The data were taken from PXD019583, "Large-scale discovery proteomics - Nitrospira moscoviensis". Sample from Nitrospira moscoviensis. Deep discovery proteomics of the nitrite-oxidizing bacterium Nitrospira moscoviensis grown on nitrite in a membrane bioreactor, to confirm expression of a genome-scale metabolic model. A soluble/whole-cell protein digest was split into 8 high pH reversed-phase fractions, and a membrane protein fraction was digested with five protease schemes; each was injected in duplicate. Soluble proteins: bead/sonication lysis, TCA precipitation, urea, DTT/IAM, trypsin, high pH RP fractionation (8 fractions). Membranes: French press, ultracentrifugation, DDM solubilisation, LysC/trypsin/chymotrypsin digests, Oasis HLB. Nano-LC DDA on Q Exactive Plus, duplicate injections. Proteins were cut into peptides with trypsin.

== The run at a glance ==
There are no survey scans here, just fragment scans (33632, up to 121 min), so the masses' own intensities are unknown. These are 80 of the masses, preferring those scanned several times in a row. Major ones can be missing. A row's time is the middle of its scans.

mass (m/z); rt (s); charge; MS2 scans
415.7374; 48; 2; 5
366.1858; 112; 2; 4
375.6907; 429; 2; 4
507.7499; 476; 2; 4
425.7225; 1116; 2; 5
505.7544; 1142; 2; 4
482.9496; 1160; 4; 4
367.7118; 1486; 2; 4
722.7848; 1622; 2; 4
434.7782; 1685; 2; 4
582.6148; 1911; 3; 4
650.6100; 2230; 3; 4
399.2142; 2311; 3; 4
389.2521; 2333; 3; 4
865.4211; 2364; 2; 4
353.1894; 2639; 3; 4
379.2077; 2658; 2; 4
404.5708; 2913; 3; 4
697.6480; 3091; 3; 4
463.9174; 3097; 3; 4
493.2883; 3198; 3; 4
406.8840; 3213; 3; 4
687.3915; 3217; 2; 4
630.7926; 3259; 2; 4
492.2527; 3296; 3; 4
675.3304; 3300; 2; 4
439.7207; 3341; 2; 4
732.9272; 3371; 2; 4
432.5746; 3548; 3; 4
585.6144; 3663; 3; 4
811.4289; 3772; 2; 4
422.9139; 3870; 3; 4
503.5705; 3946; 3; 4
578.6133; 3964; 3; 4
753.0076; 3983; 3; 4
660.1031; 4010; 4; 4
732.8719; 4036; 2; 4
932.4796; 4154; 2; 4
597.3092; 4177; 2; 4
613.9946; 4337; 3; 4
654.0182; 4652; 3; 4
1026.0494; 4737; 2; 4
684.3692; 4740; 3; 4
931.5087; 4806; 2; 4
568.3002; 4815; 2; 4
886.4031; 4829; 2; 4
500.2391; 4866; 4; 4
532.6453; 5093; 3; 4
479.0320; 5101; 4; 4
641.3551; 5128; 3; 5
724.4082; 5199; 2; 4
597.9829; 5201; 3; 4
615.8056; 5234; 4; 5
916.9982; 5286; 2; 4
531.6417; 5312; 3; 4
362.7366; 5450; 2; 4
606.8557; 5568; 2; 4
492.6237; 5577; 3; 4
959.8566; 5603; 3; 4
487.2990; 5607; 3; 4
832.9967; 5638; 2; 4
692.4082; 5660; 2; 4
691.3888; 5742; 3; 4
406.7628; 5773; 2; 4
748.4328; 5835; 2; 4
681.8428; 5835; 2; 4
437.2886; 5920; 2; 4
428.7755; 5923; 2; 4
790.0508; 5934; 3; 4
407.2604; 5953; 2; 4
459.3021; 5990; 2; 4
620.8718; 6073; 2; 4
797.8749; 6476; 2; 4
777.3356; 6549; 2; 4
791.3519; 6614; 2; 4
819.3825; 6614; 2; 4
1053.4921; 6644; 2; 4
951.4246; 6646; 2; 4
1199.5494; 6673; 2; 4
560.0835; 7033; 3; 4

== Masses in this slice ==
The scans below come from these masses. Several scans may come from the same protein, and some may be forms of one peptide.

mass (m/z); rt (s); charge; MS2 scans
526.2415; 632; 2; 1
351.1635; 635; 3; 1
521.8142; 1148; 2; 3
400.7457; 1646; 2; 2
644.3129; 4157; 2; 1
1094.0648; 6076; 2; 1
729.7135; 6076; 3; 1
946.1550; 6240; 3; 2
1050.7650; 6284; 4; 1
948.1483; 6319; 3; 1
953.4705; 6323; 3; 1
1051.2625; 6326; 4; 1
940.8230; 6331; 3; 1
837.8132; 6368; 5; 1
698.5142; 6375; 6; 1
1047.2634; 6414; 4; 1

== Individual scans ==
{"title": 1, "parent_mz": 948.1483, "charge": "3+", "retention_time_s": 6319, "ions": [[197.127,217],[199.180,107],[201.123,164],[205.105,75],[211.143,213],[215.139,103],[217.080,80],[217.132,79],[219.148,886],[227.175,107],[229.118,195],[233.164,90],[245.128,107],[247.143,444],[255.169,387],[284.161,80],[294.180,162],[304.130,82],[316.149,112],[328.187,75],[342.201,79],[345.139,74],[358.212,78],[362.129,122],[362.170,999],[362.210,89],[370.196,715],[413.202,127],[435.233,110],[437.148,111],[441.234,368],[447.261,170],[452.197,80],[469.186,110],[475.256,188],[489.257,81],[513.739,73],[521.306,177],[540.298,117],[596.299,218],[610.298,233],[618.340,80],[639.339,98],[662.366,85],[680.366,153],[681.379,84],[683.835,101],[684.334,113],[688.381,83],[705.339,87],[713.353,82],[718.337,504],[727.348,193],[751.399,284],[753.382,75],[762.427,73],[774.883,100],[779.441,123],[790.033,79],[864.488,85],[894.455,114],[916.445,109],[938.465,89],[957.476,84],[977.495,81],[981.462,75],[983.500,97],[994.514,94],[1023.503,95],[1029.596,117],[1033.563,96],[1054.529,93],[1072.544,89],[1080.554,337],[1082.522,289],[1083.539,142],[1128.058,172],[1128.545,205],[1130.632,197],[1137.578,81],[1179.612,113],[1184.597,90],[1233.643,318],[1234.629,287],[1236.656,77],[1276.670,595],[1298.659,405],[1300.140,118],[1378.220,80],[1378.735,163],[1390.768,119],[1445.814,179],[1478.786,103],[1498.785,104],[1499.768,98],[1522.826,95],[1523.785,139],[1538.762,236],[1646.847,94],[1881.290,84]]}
Peaks accounted for: no assignments
Top candidate: unassigned

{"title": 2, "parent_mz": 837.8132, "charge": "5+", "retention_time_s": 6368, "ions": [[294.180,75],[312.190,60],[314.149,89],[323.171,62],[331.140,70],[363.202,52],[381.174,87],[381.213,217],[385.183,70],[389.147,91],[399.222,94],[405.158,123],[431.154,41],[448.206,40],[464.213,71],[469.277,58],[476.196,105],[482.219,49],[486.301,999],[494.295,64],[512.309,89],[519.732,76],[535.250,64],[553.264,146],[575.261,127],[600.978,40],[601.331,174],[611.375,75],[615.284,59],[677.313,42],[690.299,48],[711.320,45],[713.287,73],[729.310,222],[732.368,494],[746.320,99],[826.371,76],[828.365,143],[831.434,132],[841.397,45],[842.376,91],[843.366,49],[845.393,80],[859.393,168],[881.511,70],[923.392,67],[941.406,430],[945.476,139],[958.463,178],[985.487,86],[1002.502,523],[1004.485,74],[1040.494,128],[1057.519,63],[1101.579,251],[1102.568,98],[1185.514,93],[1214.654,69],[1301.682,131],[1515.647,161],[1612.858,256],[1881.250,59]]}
Peaks accounted for: {"486.30": "y(4)+", "601.33": "y(5)+", "732.37": "y(6)+", "831.43": "y(7)+", "945.48": "y(8)+", "1002.50": "y(9)+", "1101.58": "y(10)+", "1214.65": "y(11)+", "1301.68": "y(12)+", "1612.86": "y(15)+", "746.32": "b(7)+", "859.39": "b(8)+", "958.46": "b(9)+", "1057.52": "b(10)+", "469.28": "y(4)-NH3+", "985.49": "y(9)-NH3+", "841.40": "b(8)-H2O+", "842.38": "b(8)-NH3+", "1040.49": "b(10)-NH3+", "294.18": "internal PTL-H2O", "312.19": "internal PTL", "331.14": "internal C(+57.02)AV", "381.17": "internal PDPA", "389.15": "internal C(+57.02)LD", "399.22": "internal PTLS", "405.16": "internal PFC(+57.02)", "431.15": "internal NNSD", "476.20": "internal PFC(+57.02)A", "482.22": "internal PDPAT", "512.31": "internal PTLSL", "575.26": "internal PFC(+57.02)AV", "611.38": "internal PTLSLV"}
Top candidate: AINNSDMLVVPDPATAC(+57.02)LDPFC(+57.02)AVPTLSLVGNVMDPITR picked at isotope +1 0.90
Source protein: Glutamine synthetase (glnA, A0A0K2G9R8)

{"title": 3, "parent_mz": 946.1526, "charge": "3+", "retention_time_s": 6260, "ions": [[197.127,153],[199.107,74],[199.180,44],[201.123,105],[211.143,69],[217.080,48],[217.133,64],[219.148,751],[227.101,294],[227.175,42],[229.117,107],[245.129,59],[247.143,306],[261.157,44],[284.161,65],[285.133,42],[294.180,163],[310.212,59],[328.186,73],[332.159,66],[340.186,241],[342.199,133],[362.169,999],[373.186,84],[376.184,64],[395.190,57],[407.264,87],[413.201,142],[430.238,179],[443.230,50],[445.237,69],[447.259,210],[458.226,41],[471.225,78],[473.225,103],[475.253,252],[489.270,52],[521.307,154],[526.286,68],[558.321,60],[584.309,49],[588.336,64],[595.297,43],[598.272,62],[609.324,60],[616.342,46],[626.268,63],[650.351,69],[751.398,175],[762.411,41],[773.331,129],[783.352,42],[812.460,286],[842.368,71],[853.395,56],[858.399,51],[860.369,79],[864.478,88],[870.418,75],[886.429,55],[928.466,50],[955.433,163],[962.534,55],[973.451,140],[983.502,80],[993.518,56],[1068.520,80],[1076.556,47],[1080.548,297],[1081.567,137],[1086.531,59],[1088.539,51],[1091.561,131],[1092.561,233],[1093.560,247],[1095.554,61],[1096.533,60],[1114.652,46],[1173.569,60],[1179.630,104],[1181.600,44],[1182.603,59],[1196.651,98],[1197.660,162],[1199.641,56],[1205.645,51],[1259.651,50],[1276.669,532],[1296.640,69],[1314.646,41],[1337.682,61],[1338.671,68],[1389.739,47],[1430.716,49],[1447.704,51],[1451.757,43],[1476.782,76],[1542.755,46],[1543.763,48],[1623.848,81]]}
Peaks accounted for: {"294.18": "y(2)+", "407.26": "y(3)+", "521.31": "y(4)+", "261.16": "y(4)++", "650.35": "y(5)+", "751.40": "y(6)+", "864.48": "y(7)+", "993.52": "y(8)+", "1080.55": "y(9)+", "1179.63": "y(10)+", "1276.67": "y(11)+", "1389.74": "y(12)+", "1476.78": "y(13)+", "1623.85": "y(14)+", "1096.53": "y(18)++", "1181.60": "y(20)++", "247.14": "b(2)+", "362.17": "b(3)+", "475.25": "b(4)+", "588.34": "b(5)+", "1447.70": "b(12)+", "1259.65": "y(11)-NH3+", "1542.76": "b(13)-H2O+", "1543.76": "b(13)-NH3+", "219.15": "a(2)+", "447.26": "a(4)+", "197.13": "internal PV", "199.18": "internal LI-CO", "201.12": "internal SI", "211.14": "internal IP", "217.08": "internal SE", "227.18": "internal LI", "229.12": "internal DL", "284.16": "internal PVS", "285.13": "internal HF", "310.21": "internal IPV", "328.19": "internal VDL", "342.20": "internal DLI", "413.20": "internal PVSE", "473.23": "internal ELTE", "526.29": "internal PVSEL"}
Top candidate: FVDLIGTW(+15.99)QHFSIPVSELTENLFK 0.60 or FVDLIGTWQH(+15.99)FSIPVSELTENLFK 0.05 or another sequence or form 0.35
The site of the modification is ambiguous.
Source protein: Glutamine synthetase (glnA, A0A0K2G9R8), if the peptide is right

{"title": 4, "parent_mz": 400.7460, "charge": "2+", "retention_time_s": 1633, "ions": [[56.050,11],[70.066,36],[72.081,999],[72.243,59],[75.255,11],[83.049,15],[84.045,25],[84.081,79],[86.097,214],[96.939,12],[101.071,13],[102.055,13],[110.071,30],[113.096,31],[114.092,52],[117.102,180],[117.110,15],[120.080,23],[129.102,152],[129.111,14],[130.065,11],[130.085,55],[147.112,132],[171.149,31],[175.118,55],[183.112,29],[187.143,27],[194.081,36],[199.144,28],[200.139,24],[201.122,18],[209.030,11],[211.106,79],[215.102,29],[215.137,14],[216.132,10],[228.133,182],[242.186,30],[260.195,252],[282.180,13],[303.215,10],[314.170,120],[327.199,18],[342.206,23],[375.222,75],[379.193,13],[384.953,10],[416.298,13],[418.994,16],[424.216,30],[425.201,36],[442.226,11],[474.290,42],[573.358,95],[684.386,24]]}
Peaks accounted for: {"147.11": "y(1)+", "260.20": "y(2)+", "375.22": "y(3)+", "474.29": "y(4)+", "573.36": "y(5)+", "228.13": "b(2)+", "327.20": "b(3)+", "129.10": "y(1)-H2O+", "130.09": "y(1)-NH3+", "242.19": "y(2)-H2O+", "684.39": "y(6)-NH3+", "342.21": "y(6)-H2O++", "211.11": "b(2)-NH3+", "200.14": "a(2)+", "171.15": "internal VV-CO", "199.14": "internal VV", "215.10": "internal VD", "314.17": "internal VVD", "442.23": "internal QVVD", "72.08": "immonium V", "84.05": "immonium Q-NH3", "84.08": "immonium K-NH3", "86.10": "immonium L/I", "101.07": "immonium Q"}
Top candidate: VQVVDLK 0.99
Source protein: Glutamine synthetase (glnA, A0A0K2G9R8)

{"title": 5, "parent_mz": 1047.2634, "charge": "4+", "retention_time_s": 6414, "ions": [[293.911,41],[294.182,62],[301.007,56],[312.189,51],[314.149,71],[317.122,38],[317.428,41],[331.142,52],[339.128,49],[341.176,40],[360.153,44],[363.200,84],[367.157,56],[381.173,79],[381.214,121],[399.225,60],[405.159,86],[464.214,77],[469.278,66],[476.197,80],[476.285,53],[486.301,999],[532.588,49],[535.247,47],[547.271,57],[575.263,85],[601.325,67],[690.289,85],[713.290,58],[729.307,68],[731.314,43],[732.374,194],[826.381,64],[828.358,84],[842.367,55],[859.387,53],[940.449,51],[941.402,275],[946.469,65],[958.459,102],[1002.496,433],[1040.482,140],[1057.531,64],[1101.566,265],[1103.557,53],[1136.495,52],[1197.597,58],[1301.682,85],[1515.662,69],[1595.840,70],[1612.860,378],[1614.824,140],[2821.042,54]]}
Peaks accounted for: {"486.30": "y(4)+", "601.33": "y(5)+", "732.37": "y(6)+", "1002.50": "y(9)+", "1101.57": "y(10)+", "1301.68": "y(12)+", "1612.86": "y(15)+", "859.39": "b(8)+", "958.46": "b(9)+", "1057.53": "b(10)+", "469.28": "y(4)-NH3+", "1595.84": "y(15)-NH3+", "842.37": "b(8)-NH3+", "940.45": "b(9)-H2O+", "312.19": "internal PTL", "331.14": "internal C(+57.02)AV", "360.15": "internal DML", "381.17": "internal PDPA", "405.16": "internal PFC(+57.02)", "575.26": "internal PFC(+57.02)AV"}
Top candidate: AINNSDMLVVPDPATAC(+57.02)LDPFC(+57.02)AVPTLSLVGNVMDPITR picked at isotope +2 0.90
Source protein: Glutamine synthetase (glnA, A0A0K2G9R8)

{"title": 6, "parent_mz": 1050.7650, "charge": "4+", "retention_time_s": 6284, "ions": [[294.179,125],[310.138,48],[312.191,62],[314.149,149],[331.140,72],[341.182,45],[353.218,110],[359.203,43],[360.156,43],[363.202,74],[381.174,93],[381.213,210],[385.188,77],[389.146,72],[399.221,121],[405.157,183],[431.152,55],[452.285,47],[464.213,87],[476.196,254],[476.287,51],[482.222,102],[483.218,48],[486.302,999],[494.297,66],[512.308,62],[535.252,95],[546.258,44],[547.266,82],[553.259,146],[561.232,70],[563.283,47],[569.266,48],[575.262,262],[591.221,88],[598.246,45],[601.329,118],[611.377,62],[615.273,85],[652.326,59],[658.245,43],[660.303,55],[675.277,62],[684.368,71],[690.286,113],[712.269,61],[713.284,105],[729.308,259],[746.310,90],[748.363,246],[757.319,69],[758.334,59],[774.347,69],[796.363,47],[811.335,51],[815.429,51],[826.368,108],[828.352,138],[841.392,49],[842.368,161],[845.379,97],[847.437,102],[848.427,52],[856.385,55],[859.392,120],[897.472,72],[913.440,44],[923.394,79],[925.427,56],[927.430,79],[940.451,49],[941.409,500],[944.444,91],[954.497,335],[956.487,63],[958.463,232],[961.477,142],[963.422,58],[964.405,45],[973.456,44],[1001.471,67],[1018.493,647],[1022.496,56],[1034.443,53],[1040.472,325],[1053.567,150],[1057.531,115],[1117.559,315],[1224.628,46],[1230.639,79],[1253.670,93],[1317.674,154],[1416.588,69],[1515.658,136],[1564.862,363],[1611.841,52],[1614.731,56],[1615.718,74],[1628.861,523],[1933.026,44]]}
Peaks accounted for: {"486.30": "y(4)+", "601.33": "y(5)+", "748.36": "y(6)+", "847.44": "y(7)+", "961.48": "y(8)+", "1018.49": "y(9)+", "1117.56": "y(10)+", "1230.64": "y(11)+", "1317.67": "y(12)+", "1628.86": "y(15)+", "615.27": "b(6)+", "746.31": "b(7)+", "859.39": "b(8)+", "958.46": "b(9)+", "1057.53": "b(10)+", "684.37": "y(6)-CH4SO+", "897.47": "y(8)-CH4SO+", "944.44": "y(8)-NH3+", "954.50": "y(9)-CH4SO+", "1001.47": "y(9)-NH3+", "1053.57": "y(10)-CH4SO+", "1564.86": "y(15)-CH4SO+", "1611.84": "y(15)-NH3+", "483.22": "b(5)-NH3+", "598.25": "b(6)-NH3+", "841.39": "b(8)-H2O+", "842.37": "b(8)-NH3+", "940.45": "b(9)-H2O+", "294.18": "internal PTL-H2O", "310.14": "internal PDP", "312.19": "internal PTL", "331.14": "internal C(+57.02)AV", "341.18": "internal PATA", "360.16": "internal DML", "381.17": "internal PDPA", "389.15": "internal C(+57.02)LD", "399.22": "internal PTLS", "405.16": "internal PFC(+57.02)", "431.15": "internal NNSD", "476.20": "internal PFC(+57.02)A", "482.22": "internal PDPAT", "512.31": "internal PTLSL", "553.26": "internal PDPATA", "575.26": "internal PFC(+57.02)AV", "611.38": "internal PTLSLV"}
Top candidate: AINNSDMLVVPDPATAC(+57.02)LDPFC(+57.02)AVPTLSLVGNVM(+15.99)DPITR 0.90
Source protein: Glutamine synthetase (glnA, A0A0K2G9R8)

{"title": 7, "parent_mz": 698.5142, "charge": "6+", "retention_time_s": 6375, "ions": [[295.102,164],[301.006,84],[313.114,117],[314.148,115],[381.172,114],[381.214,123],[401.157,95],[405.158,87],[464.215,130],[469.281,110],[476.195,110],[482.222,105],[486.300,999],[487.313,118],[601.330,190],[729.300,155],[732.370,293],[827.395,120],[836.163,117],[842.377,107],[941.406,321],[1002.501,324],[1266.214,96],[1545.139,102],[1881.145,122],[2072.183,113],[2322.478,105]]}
Peaks accounted for: {"486.30": "y(4)+", "601.33": "y(5)+", "732.37": "y(6)+", "1002.50": "y(9)+", "469.28": "y(4)-NH3+", "729.30": "b(7)-NH3+", "842.38": "b(8)-NH3+", "405.16": "internal PFC(+57.02)", "476.20": "internal PFC(+57.02)A", "482.22": "internal PDPAT"}
Top candidate: AINNSDMLVVPDPATAC(+57.02)LDPFC(+57.02)AVPTLSLVGNVMDPITR picked at isotope +2 0.55 or another sequence or form 0.45
Source protein: Glutamine synthetase (glnA, A0A0K2G9R8), if the peptide is right

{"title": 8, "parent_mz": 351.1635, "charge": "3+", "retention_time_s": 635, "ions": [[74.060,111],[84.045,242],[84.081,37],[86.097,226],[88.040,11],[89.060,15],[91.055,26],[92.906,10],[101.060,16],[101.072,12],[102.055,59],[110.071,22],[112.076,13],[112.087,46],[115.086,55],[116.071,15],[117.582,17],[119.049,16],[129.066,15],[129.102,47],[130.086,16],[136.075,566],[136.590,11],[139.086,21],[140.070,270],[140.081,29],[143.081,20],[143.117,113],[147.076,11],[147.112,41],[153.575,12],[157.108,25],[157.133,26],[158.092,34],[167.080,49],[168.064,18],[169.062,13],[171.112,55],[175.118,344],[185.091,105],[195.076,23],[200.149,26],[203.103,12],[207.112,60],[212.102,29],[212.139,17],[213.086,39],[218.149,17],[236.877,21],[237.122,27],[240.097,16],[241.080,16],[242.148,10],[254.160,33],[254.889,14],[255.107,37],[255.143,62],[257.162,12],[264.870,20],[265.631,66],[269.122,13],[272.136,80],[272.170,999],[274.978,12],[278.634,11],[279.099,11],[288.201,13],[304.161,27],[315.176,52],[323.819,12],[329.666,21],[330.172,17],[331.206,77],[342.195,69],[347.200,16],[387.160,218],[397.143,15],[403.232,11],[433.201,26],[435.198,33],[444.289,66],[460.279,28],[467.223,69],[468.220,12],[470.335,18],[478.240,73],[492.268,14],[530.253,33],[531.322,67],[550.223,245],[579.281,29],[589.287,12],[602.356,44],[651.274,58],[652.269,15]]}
Peaks accounted for: {"175.12": "y(1)+", "272.17": "y(2)+", "136.59": "y(2)++", "329.67": "y(5)++", "157.11": "y(1)-H2O+", "158.09": "y(1)-NH3+", "254.16": "y(2)-H2O+", "255.14": "y(2)-NH3+", "213.09": "b(2)-H2O+", "102.06": "a(1)+", "203.10": "a(2)+", "387.16": "internal DRD", "435.20": "internal YDR", "550.22": "internal YDRD", "74.06": "immonium T", "84.05": "immonium E-H2O", "88.04": "immonium D", "112.09": "immonium R-NH3", "136.08": "immonium Y"}
Top candidate: ETYDRDPR 0.75 or another sequence or form 0.25
Source protein: Glutamine synthetase (glnA, A0A0K2G9R8), if the peptide is right

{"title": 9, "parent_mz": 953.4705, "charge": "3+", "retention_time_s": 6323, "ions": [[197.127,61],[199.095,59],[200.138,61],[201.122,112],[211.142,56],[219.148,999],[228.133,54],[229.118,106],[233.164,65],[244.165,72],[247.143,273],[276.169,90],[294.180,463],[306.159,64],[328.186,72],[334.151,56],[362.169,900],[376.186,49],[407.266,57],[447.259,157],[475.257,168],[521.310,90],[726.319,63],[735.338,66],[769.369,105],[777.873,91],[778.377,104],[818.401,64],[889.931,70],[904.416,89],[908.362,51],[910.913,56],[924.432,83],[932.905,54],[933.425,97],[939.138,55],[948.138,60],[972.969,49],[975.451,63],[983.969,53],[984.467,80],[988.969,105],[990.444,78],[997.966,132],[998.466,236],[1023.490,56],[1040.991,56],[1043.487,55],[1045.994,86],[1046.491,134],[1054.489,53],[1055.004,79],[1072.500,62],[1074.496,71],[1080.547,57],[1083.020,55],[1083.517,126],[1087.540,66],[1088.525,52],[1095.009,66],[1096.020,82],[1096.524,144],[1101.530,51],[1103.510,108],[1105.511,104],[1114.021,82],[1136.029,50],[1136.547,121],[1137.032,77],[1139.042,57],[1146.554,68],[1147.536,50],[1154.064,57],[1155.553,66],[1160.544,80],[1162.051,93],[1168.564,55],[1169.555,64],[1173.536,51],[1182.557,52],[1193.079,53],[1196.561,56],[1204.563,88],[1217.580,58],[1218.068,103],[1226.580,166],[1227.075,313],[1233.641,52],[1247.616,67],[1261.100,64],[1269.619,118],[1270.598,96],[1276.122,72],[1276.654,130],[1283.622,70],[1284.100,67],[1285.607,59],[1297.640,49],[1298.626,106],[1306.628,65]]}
Peaks accounted for: no assignments
Top candidate: no reliable match

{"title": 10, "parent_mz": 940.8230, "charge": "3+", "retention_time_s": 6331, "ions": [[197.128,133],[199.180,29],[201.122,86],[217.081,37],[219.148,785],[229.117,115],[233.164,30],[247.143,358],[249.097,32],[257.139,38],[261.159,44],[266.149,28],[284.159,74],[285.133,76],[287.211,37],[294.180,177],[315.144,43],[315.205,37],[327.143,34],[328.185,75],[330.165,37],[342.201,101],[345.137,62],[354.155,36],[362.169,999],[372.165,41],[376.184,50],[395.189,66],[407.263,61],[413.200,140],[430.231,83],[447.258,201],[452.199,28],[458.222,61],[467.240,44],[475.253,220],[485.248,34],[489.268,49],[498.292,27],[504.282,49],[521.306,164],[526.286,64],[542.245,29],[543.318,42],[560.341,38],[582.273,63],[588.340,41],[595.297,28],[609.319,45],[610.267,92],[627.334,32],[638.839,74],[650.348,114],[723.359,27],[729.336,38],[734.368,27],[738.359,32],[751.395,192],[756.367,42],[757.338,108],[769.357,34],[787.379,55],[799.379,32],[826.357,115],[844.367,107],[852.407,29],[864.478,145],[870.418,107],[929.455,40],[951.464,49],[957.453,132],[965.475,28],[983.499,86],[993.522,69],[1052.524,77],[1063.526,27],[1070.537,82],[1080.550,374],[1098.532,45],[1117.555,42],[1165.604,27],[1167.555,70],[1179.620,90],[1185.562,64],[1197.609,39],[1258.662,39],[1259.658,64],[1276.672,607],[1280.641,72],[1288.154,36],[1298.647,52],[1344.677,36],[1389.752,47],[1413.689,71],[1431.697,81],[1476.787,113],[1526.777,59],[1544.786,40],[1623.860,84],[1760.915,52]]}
Peaks accounted for: {"294.18": "y(2)+", "407.26": "y(3)+", "521.31": "y(4)+", "261.16": "y(4)++", "650.35": "y(5)+", "751.40": "y(6)+", "864.48": "y(7)+", "993.52": "y(8)+", "1080.55": "y(9)+", "1179.62": "y(10)+", "1276.67": "y(11)+", "638.84": "y(11)++", "1389.75": "y(12)+", "1476.79": "y(13)+", "1623.86": "y(14)+", "1760.92": "y(15)+", "247.14": "b(2)+", "362.17": "b(3)+", "475.25": "b(4)+", "588.34": "b(5)+", "1197.61": "b(10)+", "1344.68": "b(11)+", "1431.70": "b(12)+", "1544.79": "b(13)+", "504.28": "y(4)-NH3+", "734.37": "y(6)-NH3+", "1063.53": "y(9)-NH3+", "1258.66": "y(11)-H2O+", "1413.69": "b(12)-H2O+", "1526.78": "b(13)-H2O+", "219.15": "a(2)+", "447.26": "a(4)+", "560.34": "a(5)+", "197.13": "internal PV", "201.12": "internal SI", "217.08": "internal SE", "229.12": "internal DL", "257.14": "internal HF-CO", "266.15": "internal PVS-H2O", "284.16": "internal PVS", "285.13": "internal HF", "315.14": "internal WQ", "328.19": "internal VDL", "330.17": "internal SEL", "342.20": "internal DLI", "345.14": "internal TEN", "354.16": "internal HFS-H2O", "372.17": "internal HFS", "413.20": "internal PVSE", "452.20": "internal WQH", "458.22": "internal LTEN", "485.25": "internal HFSI", "526.29": "internal PVSEL", "627.33": "internal PVSELT"}
Top candidate: FVDLIGTWQHFSIPVSELTENLFK 0.99
Source protein: Glutamine synthetase (glnA, A0A0K2G9R8)

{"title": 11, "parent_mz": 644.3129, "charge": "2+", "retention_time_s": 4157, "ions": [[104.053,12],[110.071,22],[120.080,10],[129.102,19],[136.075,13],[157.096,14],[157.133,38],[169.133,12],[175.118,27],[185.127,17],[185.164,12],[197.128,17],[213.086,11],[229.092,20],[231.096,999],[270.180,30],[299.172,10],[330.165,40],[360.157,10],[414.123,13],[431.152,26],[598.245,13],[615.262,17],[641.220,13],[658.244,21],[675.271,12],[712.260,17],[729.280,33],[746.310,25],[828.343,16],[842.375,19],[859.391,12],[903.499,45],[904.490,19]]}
Peaks accounted for: {"231.10": "y(2)+", "330.17": "y(3)+", "185.13": "b(2)+", "299.17": "b(3)+", "746.31": "b(7)+", "859.39": "b(8)+", "213.09": "y(2)-H2O+", "598.25": "b(6)-NH3+", "729.28": "b(7)-NH3+", "842.38": "b(8)-NH3+", "157.13": "a(2)+", "169.13": "internal VP-CO", "197.13": "internal VP", "229.09": "internal NN", "360.16": "internal DML", "431.15": "internal NNSD", "104.05": "immonium M"}
Top candidate: AINNSDMLVVPD 0.99
Source protein: Glutamine synthetase (glnA, A0A0K2G9R8)

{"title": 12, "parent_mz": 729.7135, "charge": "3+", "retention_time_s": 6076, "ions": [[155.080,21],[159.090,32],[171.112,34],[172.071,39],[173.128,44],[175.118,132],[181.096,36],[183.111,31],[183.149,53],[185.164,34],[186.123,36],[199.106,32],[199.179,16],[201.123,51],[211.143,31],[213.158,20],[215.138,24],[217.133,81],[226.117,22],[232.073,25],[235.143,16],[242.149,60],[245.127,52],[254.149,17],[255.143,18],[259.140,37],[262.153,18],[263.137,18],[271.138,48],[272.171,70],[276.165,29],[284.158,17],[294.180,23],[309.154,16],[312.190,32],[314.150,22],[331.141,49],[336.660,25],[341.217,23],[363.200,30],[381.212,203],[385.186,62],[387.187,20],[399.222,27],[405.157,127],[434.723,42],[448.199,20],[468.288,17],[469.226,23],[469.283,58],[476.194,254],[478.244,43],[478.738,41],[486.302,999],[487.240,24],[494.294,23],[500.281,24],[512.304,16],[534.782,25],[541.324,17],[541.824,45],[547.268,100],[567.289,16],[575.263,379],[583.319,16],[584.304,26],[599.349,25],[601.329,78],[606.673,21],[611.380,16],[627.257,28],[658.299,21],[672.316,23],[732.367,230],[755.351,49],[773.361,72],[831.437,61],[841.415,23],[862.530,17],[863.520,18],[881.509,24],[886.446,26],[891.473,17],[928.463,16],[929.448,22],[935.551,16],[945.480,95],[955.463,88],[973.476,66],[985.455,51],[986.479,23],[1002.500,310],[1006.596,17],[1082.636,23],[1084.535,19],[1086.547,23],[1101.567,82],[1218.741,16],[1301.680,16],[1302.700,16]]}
Peaks accounted for: {"175.12": "y(1)+", "276.17": "y(2)+", "486.30": "y(4)+", "601.33": "y(5)+", "732.37": "y(6)+", "831.44": "y(7)+", "945.48": "y(8)+", "1002.50": "y(9)+", "1101.57": "y(10)+", "1301.68": "y(12)+", "245.13": "b(2)+", "405.16": "b(3)+", "476.19": "b(4)+", "575.26": "b(5)+", "672.32": "b(6)+", "773.36": "b(7)+", "886.45": "b(8)+", "973.48": "b(9)+", "259.14": "y(2)-NH3+", "186.12": "y(3)-H2O++", "468.29": "y(4)-H2O+", "235.14": "y(4)-NH3++", "583.32": "y(5)-H2O+", "584.30": "y(5)-NH3+", "1084.54": "y(10)-NH3+", "755.35": "b(7)-H2O+", "955.46": "b(9)-H2O+", "217.13": "a(2)+", "448.20": "a(4)+", "547.27": "a(5)+", "171.11": "internal AV", "172.07": "internal GN", "173.13": "internal LS-CO", "181.10": "internal PT-H2O", "183.11": "internal LS-H2O", "183.15": "internal PI-CO", "185.16": "internal LV-CO", "199.11": "internal PT", "201.12": "internal LS", "211.14": "internal PI", "213.16": "internal LV", "215.14": "internal TL", "232.07": "internal C(+57.02)A", "271.14": "internal VGN", "294.18": "internal PTL-H2O", "312.19": "internal PTL", "331.14": "internal C(+57.02)AV", "399.22": "internal PTLS", "512.30": "internal PTLSL"}
Top candidate: PFC(+57.02)AVPTLSLVGNVMDPITR 0.99
Source protein: Glutamine synthetase (glnA, A0A0K2G9R8)

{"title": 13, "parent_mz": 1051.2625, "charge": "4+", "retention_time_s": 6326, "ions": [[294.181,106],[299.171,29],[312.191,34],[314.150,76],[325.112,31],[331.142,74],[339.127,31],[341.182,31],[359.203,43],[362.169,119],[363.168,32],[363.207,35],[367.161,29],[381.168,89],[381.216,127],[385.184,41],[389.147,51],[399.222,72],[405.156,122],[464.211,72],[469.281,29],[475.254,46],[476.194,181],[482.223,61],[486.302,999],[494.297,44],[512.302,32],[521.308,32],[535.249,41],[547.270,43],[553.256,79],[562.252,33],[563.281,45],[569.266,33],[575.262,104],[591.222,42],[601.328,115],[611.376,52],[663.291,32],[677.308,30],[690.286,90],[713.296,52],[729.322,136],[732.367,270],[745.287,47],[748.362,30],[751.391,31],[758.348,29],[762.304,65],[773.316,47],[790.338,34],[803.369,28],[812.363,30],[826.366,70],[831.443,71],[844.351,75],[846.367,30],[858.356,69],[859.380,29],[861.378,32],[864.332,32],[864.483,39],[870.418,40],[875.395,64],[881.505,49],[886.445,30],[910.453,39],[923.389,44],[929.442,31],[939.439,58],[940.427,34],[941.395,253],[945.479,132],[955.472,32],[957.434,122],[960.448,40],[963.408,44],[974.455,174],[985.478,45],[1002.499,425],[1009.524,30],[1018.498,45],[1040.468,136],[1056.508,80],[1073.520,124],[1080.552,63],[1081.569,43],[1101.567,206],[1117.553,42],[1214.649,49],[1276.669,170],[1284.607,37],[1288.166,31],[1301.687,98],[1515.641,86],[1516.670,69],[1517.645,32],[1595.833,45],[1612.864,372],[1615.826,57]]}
Peaks accounted for: {"486.30": "y(4)+", "601.33": "y(5)+", "732.37": "y(6)+", "831.44": "y(7)+", "945.48": "y(8)+", "1002.50": "y(9)+", "1101.57": "y(10)+", "1214.65": "y(11)+", "1301.69": "y(12)+", "1612.86": "y(15)+", "299.17": "b(3)+", "762.30": "b(7)+", "875.40": "b(8)+", "974.46": "b(9)+", "1073.52": "b(10)+", "985.48": "y(9)-NH3+", "1595.83": "y(15)-NH3+", "745.29": "b(7)-NH3+", "858.36": "b(8)-NH3+", "910.45": "b(9)-CH4SO+", "957.43": "b(9)-NH3+", "1009.52": "b(10)-CH4SO+", "1056.51": "b(10)-NH3+", "294.18": "internal PTL-H2O", "312.19": "internal PTL", "331.14": "internal C(+57.02)AV", "341.18": "internal PATA", "389.15": "internal C(+57.02)LD", "399.22": "internal PTLS", "405.16": "internal PFC(+57.02)", "476.19": "internal PFC(+57.02)A", "482.22": "internal PDPAT", "512.30": "internal PTLSL", "553.26": "internal PDPATA", "575.26": "internal PFC(+57.02)AV", "611.38": "internal PTLSLV"}
Top candidate: AINNSDM(+15.99)LVVPDPATAC(+57.02)LDPFC(+57.02)AVPTLSLVGNVMDPITR picked at isotope +2 0.90
Source protein: Glutamine synthetase (glnA, A0A0K2G9R8)

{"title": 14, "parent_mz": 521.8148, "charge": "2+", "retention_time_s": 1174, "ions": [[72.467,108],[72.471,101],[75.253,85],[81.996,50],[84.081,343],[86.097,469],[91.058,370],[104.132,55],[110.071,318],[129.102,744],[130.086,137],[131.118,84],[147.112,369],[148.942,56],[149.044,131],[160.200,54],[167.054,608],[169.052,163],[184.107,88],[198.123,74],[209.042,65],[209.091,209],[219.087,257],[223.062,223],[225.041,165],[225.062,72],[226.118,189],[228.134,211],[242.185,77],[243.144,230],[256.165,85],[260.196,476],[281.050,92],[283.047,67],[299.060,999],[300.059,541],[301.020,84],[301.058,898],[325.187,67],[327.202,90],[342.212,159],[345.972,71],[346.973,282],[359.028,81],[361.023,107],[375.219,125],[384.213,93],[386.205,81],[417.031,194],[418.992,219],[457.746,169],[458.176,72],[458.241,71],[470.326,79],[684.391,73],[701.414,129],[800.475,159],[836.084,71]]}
Compared with scan 4, the neutral mass is about 242.14 Da heavier. Shared peaks include scan 4's y(1)+, y(2)+ and y(3)+.
Peaks accounted for: {"147.11": "y(1)+", "260.20": "y(2)+", "375.22": "y(3)+", "701.41": "y(6)+", "800.48": "y(7)+", "243.14": "b(2)+", "342.21": "b(3)+", "129.10": "y(1)-H2O+", "130.09": "y(1)-NH3+", "242.19": "y(2)-H2O+", "684.39": "y(6)-NH3+", "226.12": "b(2)-NH3+", "325.19": "b(3)-NH3+", "327.20": "internal VQV", "84.08": "immonium K-NH3", "86.10": "immonium L/I"}
Top candidate: NKVQVVDLK 0.99
Source protein: Glutamine synthetase (glnA, A0A0K2G9R8)

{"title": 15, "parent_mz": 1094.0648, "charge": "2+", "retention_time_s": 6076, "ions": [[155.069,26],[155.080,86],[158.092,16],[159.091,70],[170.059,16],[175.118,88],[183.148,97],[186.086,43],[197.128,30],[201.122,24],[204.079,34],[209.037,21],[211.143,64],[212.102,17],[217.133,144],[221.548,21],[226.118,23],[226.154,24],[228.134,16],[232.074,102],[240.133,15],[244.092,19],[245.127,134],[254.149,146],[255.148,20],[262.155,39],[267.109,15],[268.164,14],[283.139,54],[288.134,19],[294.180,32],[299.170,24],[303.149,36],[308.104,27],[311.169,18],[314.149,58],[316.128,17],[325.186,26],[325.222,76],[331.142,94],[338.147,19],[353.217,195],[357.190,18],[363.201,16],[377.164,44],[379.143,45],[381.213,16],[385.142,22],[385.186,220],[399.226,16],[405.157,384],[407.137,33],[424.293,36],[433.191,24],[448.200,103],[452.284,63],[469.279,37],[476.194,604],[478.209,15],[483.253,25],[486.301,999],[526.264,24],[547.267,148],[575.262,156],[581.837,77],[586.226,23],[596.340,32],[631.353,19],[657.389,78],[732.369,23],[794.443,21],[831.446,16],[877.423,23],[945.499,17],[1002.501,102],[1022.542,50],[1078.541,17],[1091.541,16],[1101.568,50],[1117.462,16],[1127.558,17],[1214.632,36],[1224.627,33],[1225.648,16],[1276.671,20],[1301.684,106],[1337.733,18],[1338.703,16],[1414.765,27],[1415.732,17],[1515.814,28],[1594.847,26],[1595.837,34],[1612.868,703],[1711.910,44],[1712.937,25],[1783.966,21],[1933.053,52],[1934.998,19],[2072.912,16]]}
The same neutral mass as scan 12, at another charge and at about the same time. The peaks in common include that scan's b(4)+, b(5)+, y(1)+, y(4)+, y(6)+, y(9)+, y(10)+ and y(12)+.
Peaks accounted for: {"175.12": "y(1)+", "486.30": "y(4)+", "732.37": "y(6)+", "1002.50": "y(9)+", "1101.57": "y(10)+", "1301.68": "y(12)+", "1414.77": "y(13)+", "1515.81": "y(14)+", "1612.87": "y(15)+", "245.13": "b(2)+", "405.16": "b(3)+", "476.19": "b(4)+", "575.26": "b(5)+", "158.09": "y(1)-NH3+", "469.28": "y(4)-NH3+", "1594.85": "y(15)-H2O+", "1595.84": "y(15)-NH3+", "217.13": "a(2)+", "377.16": "a(3)+", "448.20": "a(4)+", "547.27": "a(5)+", "183.15": "internal PI-CO", "197.13": "internal VP", "201.12": "internal LS", "204.08": "internal C(+57.02)A-CO", "211.14": "internal PI", "232.07": "internal C(+57.02)A", "268.16": "internal AVP", "308.10": "internal FC(+57.02)", "331.14": "internal C(+57.02)AV", "379.14": "internal FC(+57.02)A", "478.21": "internal FC(+57.02)AV"}
Top candidate: PFC(+57.02)AVPTLSLVGNVMDPITR 0.99
Source protein: Glutamine synthetase (glnA, A0A0K2G9R8)

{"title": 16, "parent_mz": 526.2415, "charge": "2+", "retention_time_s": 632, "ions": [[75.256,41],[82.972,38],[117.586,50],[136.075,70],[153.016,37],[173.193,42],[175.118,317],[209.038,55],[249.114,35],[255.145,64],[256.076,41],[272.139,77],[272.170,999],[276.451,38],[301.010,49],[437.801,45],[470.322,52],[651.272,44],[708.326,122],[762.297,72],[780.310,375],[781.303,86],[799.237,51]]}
Peaks accounted for: {"175.12": "y(1)+", "272.17": "y(2)+", "780.31": "b(6)+", "255.15": "y(2)-NH3+", "762.30": "b(6)-H2O+", "136.08": "immonium Y"}
Top candidate: ETYDRDPR 0.90
Source protein: Glutamine synthetase (glnA, A0A0K2G9R8)

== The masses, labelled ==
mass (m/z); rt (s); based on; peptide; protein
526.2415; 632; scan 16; ETYDRDPR; glnA
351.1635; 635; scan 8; ETYDRDPR (uncertain); glnA, if the peptide is right
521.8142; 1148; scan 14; NKVQVVDLK; glnA
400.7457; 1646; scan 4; VQVVDLK; glnA
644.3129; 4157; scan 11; AINNSDMLVVPD; glnA
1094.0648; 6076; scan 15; PFC(+57.02)AVPTLSLVGNVMDPITR; glnA
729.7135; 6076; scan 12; PFC(+57.02)AVPTLSLVGNVMDPITR; glnA
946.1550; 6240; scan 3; FVDLIGTW(+15.99)QHFSIPVSELTENLFK (uncertain); glnA, if the peptide is right
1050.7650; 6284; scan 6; AINNSDMLVVPDPATAC(+57.02)LDPFC(+57.02)AVPTLSLVGNVM(+15.99)DPITR; glnA
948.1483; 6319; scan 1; unknown; -
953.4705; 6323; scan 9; unknown; -
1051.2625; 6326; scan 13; AINNSDM(+15.99)LVVPDPATAC(+57.02)LDPFC(+57.02)AVPTLSLVGNVMDPITR picked at isotope +2; glnA
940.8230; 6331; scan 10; FVDLIGTWQHFSIPVSELTENLFK; glnA
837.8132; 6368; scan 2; AINNSDMLVVPDPATAC(+57.02)LDPFC(+57.02)AVPTLSLVGNVMDPITR picked at isotope +1; glnA
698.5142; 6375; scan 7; AINNSDMLVVPDPATAC(+57.02)LDPFC(+57.02)AVPTLSLVGNVMDPITR picked at isotope +2 (uncertain); glnA, if the peptide is right
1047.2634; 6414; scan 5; AINNSDMLVVPDPATAC(+57.02)LDPFC(+57.02)AVPTLSLVGNVMDPITR picked at isotope +2; glnA

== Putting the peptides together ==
- Scans 2, 4, 5, 6, 10, 11, 12, 13, 14, 15 and 16: 7 peptides of Glutamine synthetase (glnA, A0A0K2G9R8). These scans cover residues 13-45 and 60-106 of its 469 residues. Scans 3, 7 and 8 may belong here too.